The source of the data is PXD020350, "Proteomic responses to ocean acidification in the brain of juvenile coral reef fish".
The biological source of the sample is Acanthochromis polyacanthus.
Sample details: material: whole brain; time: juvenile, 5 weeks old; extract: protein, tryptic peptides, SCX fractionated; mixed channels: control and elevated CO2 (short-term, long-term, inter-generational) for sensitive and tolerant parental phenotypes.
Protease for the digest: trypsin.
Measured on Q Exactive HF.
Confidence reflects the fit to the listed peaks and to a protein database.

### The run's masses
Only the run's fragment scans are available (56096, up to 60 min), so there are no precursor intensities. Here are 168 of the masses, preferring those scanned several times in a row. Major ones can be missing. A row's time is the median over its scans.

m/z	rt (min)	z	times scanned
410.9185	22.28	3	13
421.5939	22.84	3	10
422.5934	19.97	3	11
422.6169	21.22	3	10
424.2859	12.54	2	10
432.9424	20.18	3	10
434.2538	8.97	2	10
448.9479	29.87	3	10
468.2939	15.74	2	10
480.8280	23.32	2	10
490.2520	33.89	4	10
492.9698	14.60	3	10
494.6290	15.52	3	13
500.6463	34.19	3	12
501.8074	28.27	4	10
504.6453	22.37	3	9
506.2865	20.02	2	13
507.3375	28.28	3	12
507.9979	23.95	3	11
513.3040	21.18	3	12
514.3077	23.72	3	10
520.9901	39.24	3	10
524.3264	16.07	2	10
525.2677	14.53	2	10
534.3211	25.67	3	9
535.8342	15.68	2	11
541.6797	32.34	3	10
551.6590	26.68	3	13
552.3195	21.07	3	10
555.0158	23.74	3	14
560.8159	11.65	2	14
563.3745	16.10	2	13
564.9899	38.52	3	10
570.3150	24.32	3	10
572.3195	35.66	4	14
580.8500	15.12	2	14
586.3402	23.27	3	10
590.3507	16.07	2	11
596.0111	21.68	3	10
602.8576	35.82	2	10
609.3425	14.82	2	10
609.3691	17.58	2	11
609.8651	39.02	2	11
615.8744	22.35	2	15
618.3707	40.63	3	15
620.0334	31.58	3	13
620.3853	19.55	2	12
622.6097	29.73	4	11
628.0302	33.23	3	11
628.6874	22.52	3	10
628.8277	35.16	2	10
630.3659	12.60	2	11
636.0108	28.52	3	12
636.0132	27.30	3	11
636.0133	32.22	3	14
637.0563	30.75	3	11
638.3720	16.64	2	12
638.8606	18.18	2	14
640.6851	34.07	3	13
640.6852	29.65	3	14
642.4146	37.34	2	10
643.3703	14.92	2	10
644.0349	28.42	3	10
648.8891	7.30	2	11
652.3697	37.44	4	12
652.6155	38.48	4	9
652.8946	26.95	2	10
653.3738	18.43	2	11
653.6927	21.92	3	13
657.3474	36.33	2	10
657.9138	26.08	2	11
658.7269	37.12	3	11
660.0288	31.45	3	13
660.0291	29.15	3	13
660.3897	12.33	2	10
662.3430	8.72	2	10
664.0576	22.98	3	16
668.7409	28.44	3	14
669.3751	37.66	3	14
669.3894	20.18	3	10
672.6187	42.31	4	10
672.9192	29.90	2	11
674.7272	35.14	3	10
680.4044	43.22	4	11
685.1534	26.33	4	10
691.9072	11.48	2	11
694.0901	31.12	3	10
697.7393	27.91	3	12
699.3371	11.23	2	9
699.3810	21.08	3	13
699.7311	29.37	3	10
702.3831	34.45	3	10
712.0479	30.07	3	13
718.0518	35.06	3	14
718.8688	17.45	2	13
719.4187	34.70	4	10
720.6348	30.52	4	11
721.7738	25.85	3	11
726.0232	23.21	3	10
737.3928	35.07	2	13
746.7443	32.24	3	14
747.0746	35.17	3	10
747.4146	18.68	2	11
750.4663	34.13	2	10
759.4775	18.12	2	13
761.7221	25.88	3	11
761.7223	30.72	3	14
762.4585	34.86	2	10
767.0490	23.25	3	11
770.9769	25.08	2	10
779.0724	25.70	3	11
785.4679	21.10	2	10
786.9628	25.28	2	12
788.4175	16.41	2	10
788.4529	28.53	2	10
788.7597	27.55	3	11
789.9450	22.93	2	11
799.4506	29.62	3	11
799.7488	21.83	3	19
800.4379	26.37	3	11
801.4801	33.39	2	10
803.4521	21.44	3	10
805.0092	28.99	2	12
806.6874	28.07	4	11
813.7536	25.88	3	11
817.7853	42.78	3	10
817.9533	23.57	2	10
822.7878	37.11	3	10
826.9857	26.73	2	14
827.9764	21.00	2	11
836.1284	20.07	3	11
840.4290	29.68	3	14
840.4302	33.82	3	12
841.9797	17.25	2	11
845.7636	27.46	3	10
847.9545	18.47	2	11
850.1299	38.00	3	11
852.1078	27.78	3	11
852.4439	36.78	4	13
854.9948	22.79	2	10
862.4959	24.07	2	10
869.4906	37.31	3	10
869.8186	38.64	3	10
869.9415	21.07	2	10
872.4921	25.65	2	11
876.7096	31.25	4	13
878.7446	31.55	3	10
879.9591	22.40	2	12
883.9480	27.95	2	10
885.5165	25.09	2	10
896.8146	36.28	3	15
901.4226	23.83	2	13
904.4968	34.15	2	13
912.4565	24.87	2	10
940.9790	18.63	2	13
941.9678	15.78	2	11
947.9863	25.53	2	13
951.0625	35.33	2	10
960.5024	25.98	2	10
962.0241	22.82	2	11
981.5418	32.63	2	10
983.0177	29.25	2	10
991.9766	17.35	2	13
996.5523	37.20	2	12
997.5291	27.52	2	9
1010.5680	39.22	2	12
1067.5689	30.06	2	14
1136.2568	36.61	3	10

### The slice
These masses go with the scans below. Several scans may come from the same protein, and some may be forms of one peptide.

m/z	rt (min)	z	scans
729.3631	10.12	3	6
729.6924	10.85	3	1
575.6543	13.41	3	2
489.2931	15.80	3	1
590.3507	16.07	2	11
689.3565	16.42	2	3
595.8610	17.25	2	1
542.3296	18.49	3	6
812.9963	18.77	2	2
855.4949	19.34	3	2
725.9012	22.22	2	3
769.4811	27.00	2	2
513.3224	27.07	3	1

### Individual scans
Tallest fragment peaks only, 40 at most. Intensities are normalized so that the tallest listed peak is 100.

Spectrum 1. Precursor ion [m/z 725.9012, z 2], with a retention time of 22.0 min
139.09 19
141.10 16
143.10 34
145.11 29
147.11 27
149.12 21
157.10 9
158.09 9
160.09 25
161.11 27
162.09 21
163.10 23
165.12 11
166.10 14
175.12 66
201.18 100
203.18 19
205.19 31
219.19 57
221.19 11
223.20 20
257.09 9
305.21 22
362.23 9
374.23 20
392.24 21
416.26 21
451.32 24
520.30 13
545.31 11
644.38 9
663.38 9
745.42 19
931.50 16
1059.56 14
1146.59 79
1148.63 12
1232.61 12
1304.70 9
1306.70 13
Peak identities: y1-17 = 158.09, y1 = 175.12, tag ion = 305.21, b1 = 392.24, y3 = 416.26, b2 = 520.30, y4 = 545.31, y5 = 644.38, y6 = 745.42, y7 = 931.50, y8 = 1059.56, b7-17 = 1146.59
Suggested sequence: [iTRAQ8plex]-SQWTVEQLR (99%)

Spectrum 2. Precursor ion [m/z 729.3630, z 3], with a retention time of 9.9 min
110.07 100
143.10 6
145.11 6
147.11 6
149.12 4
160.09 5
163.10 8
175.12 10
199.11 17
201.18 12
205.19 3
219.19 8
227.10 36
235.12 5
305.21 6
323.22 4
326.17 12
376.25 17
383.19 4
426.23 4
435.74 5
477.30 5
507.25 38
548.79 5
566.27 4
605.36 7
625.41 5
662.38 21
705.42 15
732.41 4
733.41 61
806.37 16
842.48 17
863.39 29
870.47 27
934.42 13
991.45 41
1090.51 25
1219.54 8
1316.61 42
Peak identities: Imm-H = 110.07, y1 = 175.12, PE-28 internal = 199.11, PE internal = 227.10, HP internal = 235.12, tag ion = 305.21, PEV internal = 326.17, b1 = 376.25, PEVG internal = 383.19, b6^2 = 435.74, b2 = 477.30, y5 = 507.25, b8^2 = 548.79, b3 = 605.36, b4 = 662.38, a5 = 705.42, b5 = 733.41, y8 = 806.37, a6 = 842.48, y9 = 863.39, b6 = 870.47, y10 = 934.42, y11 = 991.45, y12 = 1090.51, y13 = 1219.54, y14 = 1316.61
Suggested sequence: [iTRAQ8plex]-ATQGAHPEVGAGPSDSSASR (99%)

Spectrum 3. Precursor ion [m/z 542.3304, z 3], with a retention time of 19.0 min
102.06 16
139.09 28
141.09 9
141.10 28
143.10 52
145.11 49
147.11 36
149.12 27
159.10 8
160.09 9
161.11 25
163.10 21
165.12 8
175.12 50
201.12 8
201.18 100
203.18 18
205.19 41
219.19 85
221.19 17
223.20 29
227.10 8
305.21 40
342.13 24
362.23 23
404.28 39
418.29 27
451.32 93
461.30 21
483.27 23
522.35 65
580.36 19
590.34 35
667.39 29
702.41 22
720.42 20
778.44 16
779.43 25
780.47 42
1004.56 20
Peak identities: tag ion = 305.21, b1 = 404.28, y1 = 451.32, y2 = 522.35, b5-18 = 702.41, b5 = 720.42, b8 = 1004.56
Suggested sequence: [iTRAQ8plex]-VTGGTLGNVAK[iTRAQ8plex] (98%)

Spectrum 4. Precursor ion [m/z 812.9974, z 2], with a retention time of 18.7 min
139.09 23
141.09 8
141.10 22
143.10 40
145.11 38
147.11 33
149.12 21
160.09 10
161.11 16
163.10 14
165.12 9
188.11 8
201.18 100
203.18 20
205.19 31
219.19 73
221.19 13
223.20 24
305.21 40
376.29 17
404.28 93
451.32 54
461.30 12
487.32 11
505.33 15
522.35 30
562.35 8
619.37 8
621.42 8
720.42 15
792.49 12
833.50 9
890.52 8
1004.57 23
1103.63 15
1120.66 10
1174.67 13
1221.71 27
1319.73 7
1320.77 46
Same neutral mass as scan 3, in a different charge state and at about the same time. The peaks in common include that scan's b1, b5, b8, y1 and y2.
Peak identities: tag ion = 305.21, a1 = 376.29, b1 = 404.28, y1 = 451.32, b2-18 = 487.32, b2 = 505.33, y2 = 522.35, b3 = 562.35, b4 = 619.37, y3 = 621.42, b5 = 720.42, y5 = 792.49, b6 = 833.50, b7 = 890.52, b8 = 1004.57, b9 = 1103.63, y9 = 1120.66, b10 = 1174.67, y10 = 1221.71
Suggested sequence: [iTRAQ8plex]-VTGGTLGNVAK[iTRAQ8plex] (99%)

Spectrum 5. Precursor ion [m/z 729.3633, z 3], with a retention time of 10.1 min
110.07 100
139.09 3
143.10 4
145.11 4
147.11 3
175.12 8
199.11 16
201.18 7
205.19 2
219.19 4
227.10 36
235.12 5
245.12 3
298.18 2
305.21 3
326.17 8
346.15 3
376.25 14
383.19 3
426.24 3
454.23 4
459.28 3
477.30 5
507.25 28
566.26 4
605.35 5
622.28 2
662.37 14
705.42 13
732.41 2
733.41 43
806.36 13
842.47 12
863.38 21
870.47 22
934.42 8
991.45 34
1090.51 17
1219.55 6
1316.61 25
The same precursor as scan 2 and at about the same time. The peaks in common include scan 2's y5, y8, y9, y10, y11, y12, y13 and y14.
Peak identities: Imm-H = 110.07, y1 = 175.12, PE-28 internal = 199.11, PE internal = 227.10, HP internal = 235.12, y2-17 = 245.12, tag ion = 305.21, PEV internal = 326.17, y7-18^2 = 346.15, b1 = 376.25, PEVG internal = 383.19, PEVGA internal = 454.23, b2-18 = 459.28, b2 = 477.30, y5 = 507.25, b3 = 605.35, y6 = 622.28, b4 = 662.37, a5 = 705.42, b5 = 733.41, y8 = 806.36, a6 = 842.47, y9 = 863.38, b6 = 870.47, y10 = 934.42, y11 = 991.45, y12 = 1090.51, y13 = 1219.55, y14 = 1316.61
Suggested sequence: [iTRAQ8plex]-ATQGAHPEVGAGPSDSSASR (99%)

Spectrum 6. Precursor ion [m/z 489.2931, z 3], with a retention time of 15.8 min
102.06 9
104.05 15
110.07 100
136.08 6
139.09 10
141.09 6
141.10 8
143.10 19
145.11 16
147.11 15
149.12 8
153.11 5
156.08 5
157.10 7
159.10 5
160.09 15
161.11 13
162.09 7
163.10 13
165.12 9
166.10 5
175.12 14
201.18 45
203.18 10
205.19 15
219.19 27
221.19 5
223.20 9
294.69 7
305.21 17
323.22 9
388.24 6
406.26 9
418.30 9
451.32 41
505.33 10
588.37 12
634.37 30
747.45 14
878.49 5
Peak identities: Imm-E = 102.06, Imm-M = 104.05, Imm-H = 110.07, y2^2 = 294.69, tag ion = 305.21, b1 = 406.26, y1 = 451.32, b2 = 505.33, y2 = 588.37, b3 = 634.37, b4 = 747.45, b5 = 878.49
Suggested sequence: [iTRAQ8plex]-TVELMHK[iTRAQ8plex] (99%)

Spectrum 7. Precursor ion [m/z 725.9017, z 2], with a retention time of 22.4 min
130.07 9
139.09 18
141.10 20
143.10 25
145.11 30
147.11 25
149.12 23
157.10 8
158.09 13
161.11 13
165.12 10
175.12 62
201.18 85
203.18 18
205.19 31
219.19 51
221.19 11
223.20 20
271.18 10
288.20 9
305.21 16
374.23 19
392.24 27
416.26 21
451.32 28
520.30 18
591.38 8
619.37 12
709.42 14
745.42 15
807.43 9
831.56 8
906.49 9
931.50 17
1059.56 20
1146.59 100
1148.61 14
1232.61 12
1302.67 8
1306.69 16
The same precursor as scan 1 and at about the same time. The peaks in common include scan 1's b1, b2, y1, y3, y6, y7 and y8.
Peak identities: y1-17 = 158.09, y1 = 175.12, y2-17 = 271.18, y2 = 288.20, tag ion = 305.21, b1 = 392.24, y3 = 416.26, b2 = 520.30, y6 = 745.42, b4 = 807.43, b5 = 906.49, y7 = 931.50, y8 = 1059.56, b7-17 = 1146.59
Suggested sequence: [iTRAQ8plex]-SQWTVEQLR (99%)

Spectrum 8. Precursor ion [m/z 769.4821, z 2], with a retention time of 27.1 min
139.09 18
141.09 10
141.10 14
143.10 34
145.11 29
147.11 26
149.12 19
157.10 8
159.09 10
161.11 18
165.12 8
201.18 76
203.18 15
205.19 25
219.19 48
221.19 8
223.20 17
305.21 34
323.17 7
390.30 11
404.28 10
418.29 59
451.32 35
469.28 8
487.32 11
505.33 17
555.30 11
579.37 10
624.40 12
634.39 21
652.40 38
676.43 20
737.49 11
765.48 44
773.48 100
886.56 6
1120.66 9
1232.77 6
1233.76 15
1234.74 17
Peak identities: tag ion = 305.21, PPGA internal = 323.17, a1 = 390.30, b1 = 418.29, y1 = 451.32, b2-18 = 487.32, b2 = 505.33, y3 = 579.37, a3 = 624.40, b3-18 = 634.39, b3 = 652.40, y4 = 676.43, a4 = 737.49, b4 = 765.48, y5 = 773.48, y6 = 886.56, y8 = 1120.66
Suggested sequence: [iTRAQ8plex]-ISFLPPGAK[iTRAQ8plex] (99%)

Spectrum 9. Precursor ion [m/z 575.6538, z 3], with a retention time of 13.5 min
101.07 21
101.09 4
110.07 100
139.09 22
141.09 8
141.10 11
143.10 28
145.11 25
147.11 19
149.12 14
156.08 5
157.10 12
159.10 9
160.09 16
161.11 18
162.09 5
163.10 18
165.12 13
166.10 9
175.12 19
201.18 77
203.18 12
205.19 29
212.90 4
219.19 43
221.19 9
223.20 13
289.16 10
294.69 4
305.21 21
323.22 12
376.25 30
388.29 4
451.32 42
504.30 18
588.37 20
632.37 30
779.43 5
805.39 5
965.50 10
Peak identities: Imm-Q = 101.07, Imm-H = 110.07, y2^2 = 294.69, tag ion = 305.21, b1 = 376.25, y1 = 451.32, b2 = 504.30, y2 = 588.37, b3 = 632.37, b4 = 779.43, b6 = 965.50
Suggested sequence: [iTRAQ8plex]-AQQFADTAHK[iTRAQ8plex] (99%)

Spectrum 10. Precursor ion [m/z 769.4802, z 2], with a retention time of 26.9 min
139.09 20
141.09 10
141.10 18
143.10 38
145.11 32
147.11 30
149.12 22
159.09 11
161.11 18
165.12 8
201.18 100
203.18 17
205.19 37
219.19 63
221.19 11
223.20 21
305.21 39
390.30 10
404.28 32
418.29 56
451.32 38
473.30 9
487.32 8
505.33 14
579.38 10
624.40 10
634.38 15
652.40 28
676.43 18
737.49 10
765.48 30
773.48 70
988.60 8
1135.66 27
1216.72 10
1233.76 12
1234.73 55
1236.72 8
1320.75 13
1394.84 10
Same precursor as scan 8 and at about the same time. Recurring here: scan 8's b1, b2, b3, b4, y1, y3, y4 and y5.
Peak identities: tag ion = 305.21, a1 = 390.30, b1 = 418.29, y1 = 451.32, b2-18 = 487.32, b2 = 505.33, y3 = 579.38, a3 = 624.40, b3-18 = 634.38, b3 = 652.40, y4 = 676.43, a4 = 737.49, b4 = 765.48, y5 = 773.48
Suggested sequence: [iTRAQ8plex]-ISFLPPGAK[iTRAQ8plex] (99%)

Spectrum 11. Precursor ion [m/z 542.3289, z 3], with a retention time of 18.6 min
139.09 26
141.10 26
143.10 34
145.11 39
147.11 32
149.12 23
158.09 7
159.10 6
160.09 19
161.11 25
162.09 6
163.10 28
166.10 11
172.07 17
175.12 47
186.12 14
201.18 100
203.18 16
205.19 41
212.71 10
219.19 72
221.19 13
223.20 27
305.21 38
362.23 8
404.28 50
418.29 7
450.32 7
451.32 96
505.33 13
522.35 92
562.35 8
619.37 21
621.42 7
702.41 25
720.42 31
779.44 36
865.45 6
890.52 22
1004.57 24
Same precursor as scan 3 and at about the same time. Shared peaks include scan 3's b1, b5, b8, y1 and y2.
Peak identities: tag ion = 305.21, b1 = 404.28, y1 = 451.32, b2 = 505.33, y2 = 522.35, b3 = 562.35, b4 = 619.37, y3 = 621.42, b5-18 = 702.41, b5 = 720.42, b7 = 890.52, b8 = 1004.57
Suggested sequence: [iTRAQ8plex]-VTGGTLGNVAK[iTRAQ8plex] (90%)

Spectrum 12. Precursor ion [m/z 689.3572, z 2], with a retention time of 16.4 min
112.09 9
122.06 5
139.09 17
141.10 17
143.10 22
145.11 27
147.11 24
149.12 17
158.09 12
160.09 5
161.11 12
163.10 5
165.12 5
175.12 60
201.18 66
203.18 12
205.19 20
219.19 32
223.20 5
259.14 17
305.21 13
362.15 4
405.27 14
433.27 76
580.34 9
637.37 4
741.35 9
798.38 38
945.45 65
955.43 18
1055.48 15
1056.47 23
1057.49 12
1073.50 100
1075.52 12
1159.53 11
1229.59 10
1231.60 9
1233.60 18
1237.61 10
Peak identities: Imm-R-17 = 112.09, y1-17 = 158.09, y1 = 175.12, y2-17 = 259.14, tag ion = 305.21, a1 = 405.27, b1 = 433.27, b2 = 580.34, b3 = 637.37, y7 = 741.35, y8 = 798.38, y9 = 945.45
Suggested sequence: [iTRAQ8plex]-QFGGSSSFTR (90%)

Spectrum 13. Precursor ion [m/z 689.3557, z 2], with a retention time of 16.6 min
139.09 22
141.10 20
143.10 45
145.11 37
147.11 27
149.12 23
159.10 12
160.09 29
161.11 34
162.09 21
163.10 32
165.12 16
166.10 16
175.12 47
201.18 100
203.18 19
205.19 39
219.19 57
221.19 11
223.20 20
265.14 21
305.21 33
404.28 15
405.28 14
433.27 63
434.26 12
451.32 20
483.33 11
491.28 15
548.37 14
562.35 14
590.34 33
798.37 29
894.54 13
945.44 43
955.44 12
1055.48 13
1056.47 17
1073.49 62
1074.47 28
The same precursor as scan 12 and at about the same time. Recurring here: that scan's b1, y1, y8 and y9.
Peak identities: y1 = 175.12, tag ion = 305.21, a1 = 405.28, b1 = 433.27, y8 = 798.37, y9 = 945.44
Suggested sequence: [iTRAQ8plex]-QFGGSSSFTR (90%)

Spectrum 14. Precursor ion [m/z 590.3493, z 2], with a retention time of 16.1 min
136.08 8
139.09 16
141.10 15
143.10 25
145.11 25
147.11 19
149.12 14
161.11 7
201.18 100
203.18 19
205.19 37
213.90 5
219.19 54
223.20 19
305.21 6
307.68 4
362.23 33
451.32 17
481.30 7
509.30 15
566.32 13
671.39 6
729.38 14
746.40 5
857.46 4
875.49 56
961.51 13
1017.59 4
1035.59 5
Peak identities: no assignments
Suggested sequence: none found

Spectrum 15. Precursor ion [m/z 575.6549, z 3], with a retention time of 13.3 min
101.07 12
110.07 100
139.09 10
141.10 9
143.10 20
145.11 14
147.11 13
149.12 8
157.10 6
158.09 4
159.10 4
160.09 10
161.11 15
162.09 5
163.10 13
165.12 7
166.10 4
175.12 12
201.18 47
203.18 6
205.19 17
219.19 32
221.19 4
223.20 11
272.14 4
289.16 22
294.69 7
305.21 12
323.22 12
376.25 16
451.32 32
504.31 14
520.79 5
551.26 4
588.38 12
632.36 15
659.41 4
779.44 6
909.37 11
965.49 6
The same precursor as scan 9 and at about the same time. The peaks in common include scan 9's b1, b2, b3, b4, b6, y1, y2 and y2^2.
Peak identities: Imm-Q = 101.07, Imm-H = 110.07, y2^2 = 294.69, tag ion = 305.21, b1 = 376.25, y1 = 451.32, b2 = 504.31, y2 = 588.38, b3 = 632.36, y3 = 659.41, b4 = 779.44, b6 = 965.49
Suggested sequence: [iTRAQ8plex]-AQQFADTAHK[iTRAQ8plex] (99%)

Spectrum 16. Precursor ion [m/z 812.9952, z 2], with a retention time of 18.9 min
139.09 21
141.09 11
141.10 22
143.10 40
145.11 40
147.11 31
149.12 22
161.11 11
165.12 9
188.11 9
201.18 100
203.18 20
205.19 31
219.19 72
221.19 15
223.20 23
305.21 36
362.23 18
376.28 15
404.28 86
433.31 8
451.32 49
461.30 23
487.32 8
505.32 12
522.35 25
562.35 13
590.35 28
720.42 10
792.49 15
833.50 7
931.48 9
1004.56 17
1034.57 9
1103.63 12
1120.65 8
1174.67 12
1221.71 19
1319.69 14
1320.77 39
The same precursor as scan 4 and at about the same time. The peaks in common include that scan's b8, b9, b10, y1, y2, y5, y9 and y10.
Peak identities: tag ion = 305.21, a1 = 376.28, b1 = 404.28, y1-18 = 433.31, y1 = 451.32, b2-18 = 487.32, b2 = 505.32, y2 = 522.35, b3 = 562.35, b5 = 720.42, y5 = 792.49, b6 = 833.50, b8 = 1004.56, b9 = 1103.63, y9 = 1120.65, b10 = 1174.67, y10 = 1221.71
Suggested sequence: [iTRAQ8plex]-VTGGTLGNVAK[iTRAQ8plex] (99%)

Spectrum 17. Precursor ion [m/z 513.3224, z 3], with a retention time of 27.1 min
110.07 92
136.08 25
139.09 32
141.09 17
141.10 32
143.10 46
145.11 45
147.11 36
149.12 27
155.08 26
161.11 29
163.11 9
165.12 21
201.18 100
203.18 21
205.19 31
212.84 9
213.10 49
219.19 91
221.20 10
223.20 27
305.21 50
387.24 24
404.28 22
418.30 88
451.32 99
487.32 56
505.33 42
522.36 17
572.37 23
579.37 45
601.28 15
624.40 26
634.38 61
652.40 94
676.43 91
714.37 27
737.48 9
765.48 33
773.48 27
The same neutral mass as scan 10, in a different charge state and at about the same time. The peaks in common include scan 10's b1, b2, b3, b4, y1, y3, y4 and y5.
Peak identities: PG internal = 155.08, tag ion = 305.21, y5^2 = 387.24, b1 = 418.30, y1 = 451.32, b2-18 = 487.32, b2 = 505.33, y2 = 522.36, y3 = 579.37, a3 = 624.40, b3-18 = 634.38, b3 = 652.40, y4 = 676.43, a4 = 737.48, b4 = 765.48, y5 = 773.48
Suggested sequence: [iTRAQ8plex]-ISFLPPGAK[iTRAQ8plex] (99%)

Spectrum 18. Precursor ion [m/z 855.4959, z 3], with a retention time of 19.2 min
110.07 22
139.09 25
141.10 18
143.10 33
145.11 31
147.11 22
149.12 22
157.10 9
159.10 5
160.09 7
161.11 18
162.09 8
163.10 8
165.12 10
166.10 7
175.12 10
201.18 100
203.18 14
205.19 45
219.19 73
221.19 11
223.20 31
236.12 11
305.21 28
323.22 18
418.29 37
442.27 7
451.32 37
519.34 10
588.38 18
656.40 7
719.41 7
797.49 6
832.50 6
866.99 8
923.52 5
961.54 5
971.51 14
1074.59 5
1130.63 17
Peak identities: Imm-H = 110.07, tag ion = 305.21, b1 = 418.29, y1 = 451.32, b2 = 519.34, y2 = 588.38, b3 = 656.40, y3 = 719.41, y8^2 = 797.49, y4 = 832.50, b10^2 = 866.99, b11^2 = 923.52, y5 = 961.54, b6 = 971.51
Suggested sequence: [iTRAQ8plex]-LTHAEDK[iTRAQ8plex]TVELMHK[iTRAQ8plex] (99%)

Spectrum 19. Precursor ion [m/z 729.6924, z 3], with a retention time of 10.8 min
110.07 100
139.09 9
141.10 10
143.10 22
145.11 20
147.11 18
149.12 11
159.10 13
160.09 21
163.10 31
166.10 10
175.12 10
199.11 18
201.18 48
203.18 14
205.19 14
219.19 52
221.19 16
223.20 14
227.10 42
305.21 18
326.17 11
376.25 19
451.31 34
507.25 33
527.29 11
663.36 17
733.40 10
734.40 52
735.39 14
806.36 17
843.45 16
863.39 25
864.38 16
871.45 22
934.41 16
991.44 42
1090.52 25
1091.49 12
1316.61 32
Against scan 5, the neutral mass is about 0.99 Da heavier. Shared peaks include that scan's y1, y5, y8, y9, y10, y11, y12 and y14. Moved by the same mass: that scan's b4 to 663.36, b5 to 734.40, b6 to 871.45.
Peak identities: Imm-H = 110.07, y1 = 175.12, PE-28 internal = 199.11, PE internal = 227.10, tag ion = 305.21, PEV internal = 326.17, b1 = 376.25, y5 = 507.25, b4 = 663.36, b5 = 734.40, y8 = 806.36, y9 = 863.39, b6 = 871.45, y10 = 934.41, y11 = 991.44, y12 = 1090.52, y14 = 1316.61
Suggested sequence: [iTRAQ8plex]-ATQ[Deamidated]GAHPEVGAGPSDSSASR (95%)

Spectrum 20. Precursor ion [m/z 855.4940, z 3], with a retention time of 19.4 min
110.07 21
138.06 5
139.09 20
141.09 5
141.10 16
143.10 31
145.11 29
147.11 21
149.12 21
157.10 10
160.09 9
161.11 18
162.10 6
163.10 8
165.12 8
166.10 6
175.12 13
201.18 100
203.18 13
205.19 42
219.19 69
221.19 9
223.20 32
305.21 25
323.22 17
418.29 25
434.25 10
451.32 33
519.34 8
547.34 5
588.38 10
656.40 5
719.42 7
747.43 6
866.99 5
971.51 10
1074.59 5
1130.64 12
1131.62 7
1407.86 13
The same precursor as scan 18 and at about the same time. Shared peaks include that scan's b1, b2, b3, b6, b10^2, y1, y2 and y3.
Peak identities: Imm-H = 110.07, tag ion = 305.21, b1 = 418.29, y1 = 451.32, b2 = 519.34, y2 = 588.38, b3 = 656.40, y3 = 719.42, b10^2 = 866.99, b6 = 971.51
Suggested sequence: [iTRAQ8plex]-LTHAEDK[iTRAQ8plex]TVELMHK[iTRAQ8plex] (99%)

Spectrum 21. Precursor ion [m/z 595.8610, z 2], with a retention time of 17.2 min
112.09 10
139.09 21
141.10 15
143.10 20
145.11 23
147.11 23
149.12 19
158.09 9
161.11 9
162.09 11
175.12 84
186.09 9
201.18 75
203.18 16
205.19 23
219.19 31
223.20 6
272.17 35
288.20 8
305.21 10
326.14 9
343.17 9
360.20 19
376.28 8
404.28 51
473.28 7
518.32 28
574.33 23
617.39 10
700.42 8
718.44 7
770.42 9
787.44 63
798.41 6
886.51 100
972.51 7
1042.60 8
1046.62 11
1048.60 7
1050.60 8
Peak identities: Imm-R-17 = 112.09, y1-17 = 158.09, y1 = 175.12, tag ion = 305.21, y3-17 = 343.17, y3 = 360.20, a1 = 376.28, b1 = 404.28, y4 = 473.28, b2 = 518.32, y5 = 574.33, b3 = 617.39, b4-18 = 700.42, b4 = 718.44, y7-17 = 770.42, y7 = 787.44
Suggested sequence: [iTRAQ8plex]-VNVTLGQR (99%)

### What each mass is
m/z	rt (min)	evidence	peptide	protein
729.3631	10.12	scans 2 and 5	[iTRAQ8plex]-ATQGAHPEVGAGPSDSSASR	Syntaxin binding protein 6 (amisyn), like (A0A3Q1EUI0)
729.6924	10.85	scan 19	[iTRAQ8plex]-ATQ[Deamidated]GAHPEVGAGPSDSSASR	Syntaxin binding protein 6 (amisyn), like (A0A3Q1EUI0)
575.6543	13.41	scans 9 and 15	[iTRAQ8plex]-AQQFADTAHK[iTRAQ8plex]	Syntaxin binding protein 6 (amisyn), like (A0A3Q1EUI0)
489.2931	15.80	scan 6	[iTRAQ8plex]-TVELMHK[iTRAQ8plex]	Syntaxin binding protein 6 (amisyn), like (A0A3Q1EUI0)
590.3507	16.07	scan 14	no label	-
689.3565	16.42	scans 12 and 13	[iTRAQ8plex]-QFGGSSSFTR	Syntaxin binding protein 6 (amisyn), like (A0A3Q1EUI0)
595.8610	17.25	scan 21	[iTRAQ8plex]-VNVTLGQR	Syntaxin binding protein 6 (amisyn), like (A0A3Q1EUI0)
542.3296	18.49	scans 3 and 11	[iTRAQ8plex]-VTGGTLGNVAK[iTRAQ8plex]	Syntaxin binding protein 6 (amisyn), like (A0A3Q1EUI0)
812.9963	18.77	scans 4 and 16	[iTRAQ8plex]-VTGGTLGNVAK[iTRAQ8plex]	Syntaxin binding protein 6 (amisyn), like (A0A3Q1EUI0)
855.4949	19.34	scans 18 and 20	[iTRAQ8plex]-LTHAEDK[iTRAQ8plex]TVELMHK[iTRAQ8plex]	Syntaxin binding protein 6 (amisyn), like (A0A3Q1EUI0)
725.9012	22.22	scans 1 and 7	[iTRAQ8plex]-SQWTVEQLR	Syntaxin binding protein 6 (amisyn), like (A0A3Q1EUI0)
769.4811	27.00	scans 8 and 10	[iTRAQ8plex]-ISFLPPGAK[iTRAQ8plex]	Syntaxin binding protein 6 (amisyn), like (A0A3Q1EUI0)
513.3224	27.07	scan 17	[iTRAQ8plex]-ISFLPPGAK[iTRAQ8plex]	Syntaxin binding protein 6 (amisyn), like (A0A3Q1EUI0)

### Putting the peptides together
- Scans 1, 2, 3, 4, 5, 6, 7, 8, 9, 10, 11, 12, 13, 15, 16, 17, 18, 19, 20 and 21: 9 peptides of Syntaxin binding protein 6 (amisyn), like (A0A3Q1EUI0). These scans cover residues 33-41, 67-76, 78-86, 156-175, 252-262, 264-271 and 275-298 of its 305 residues.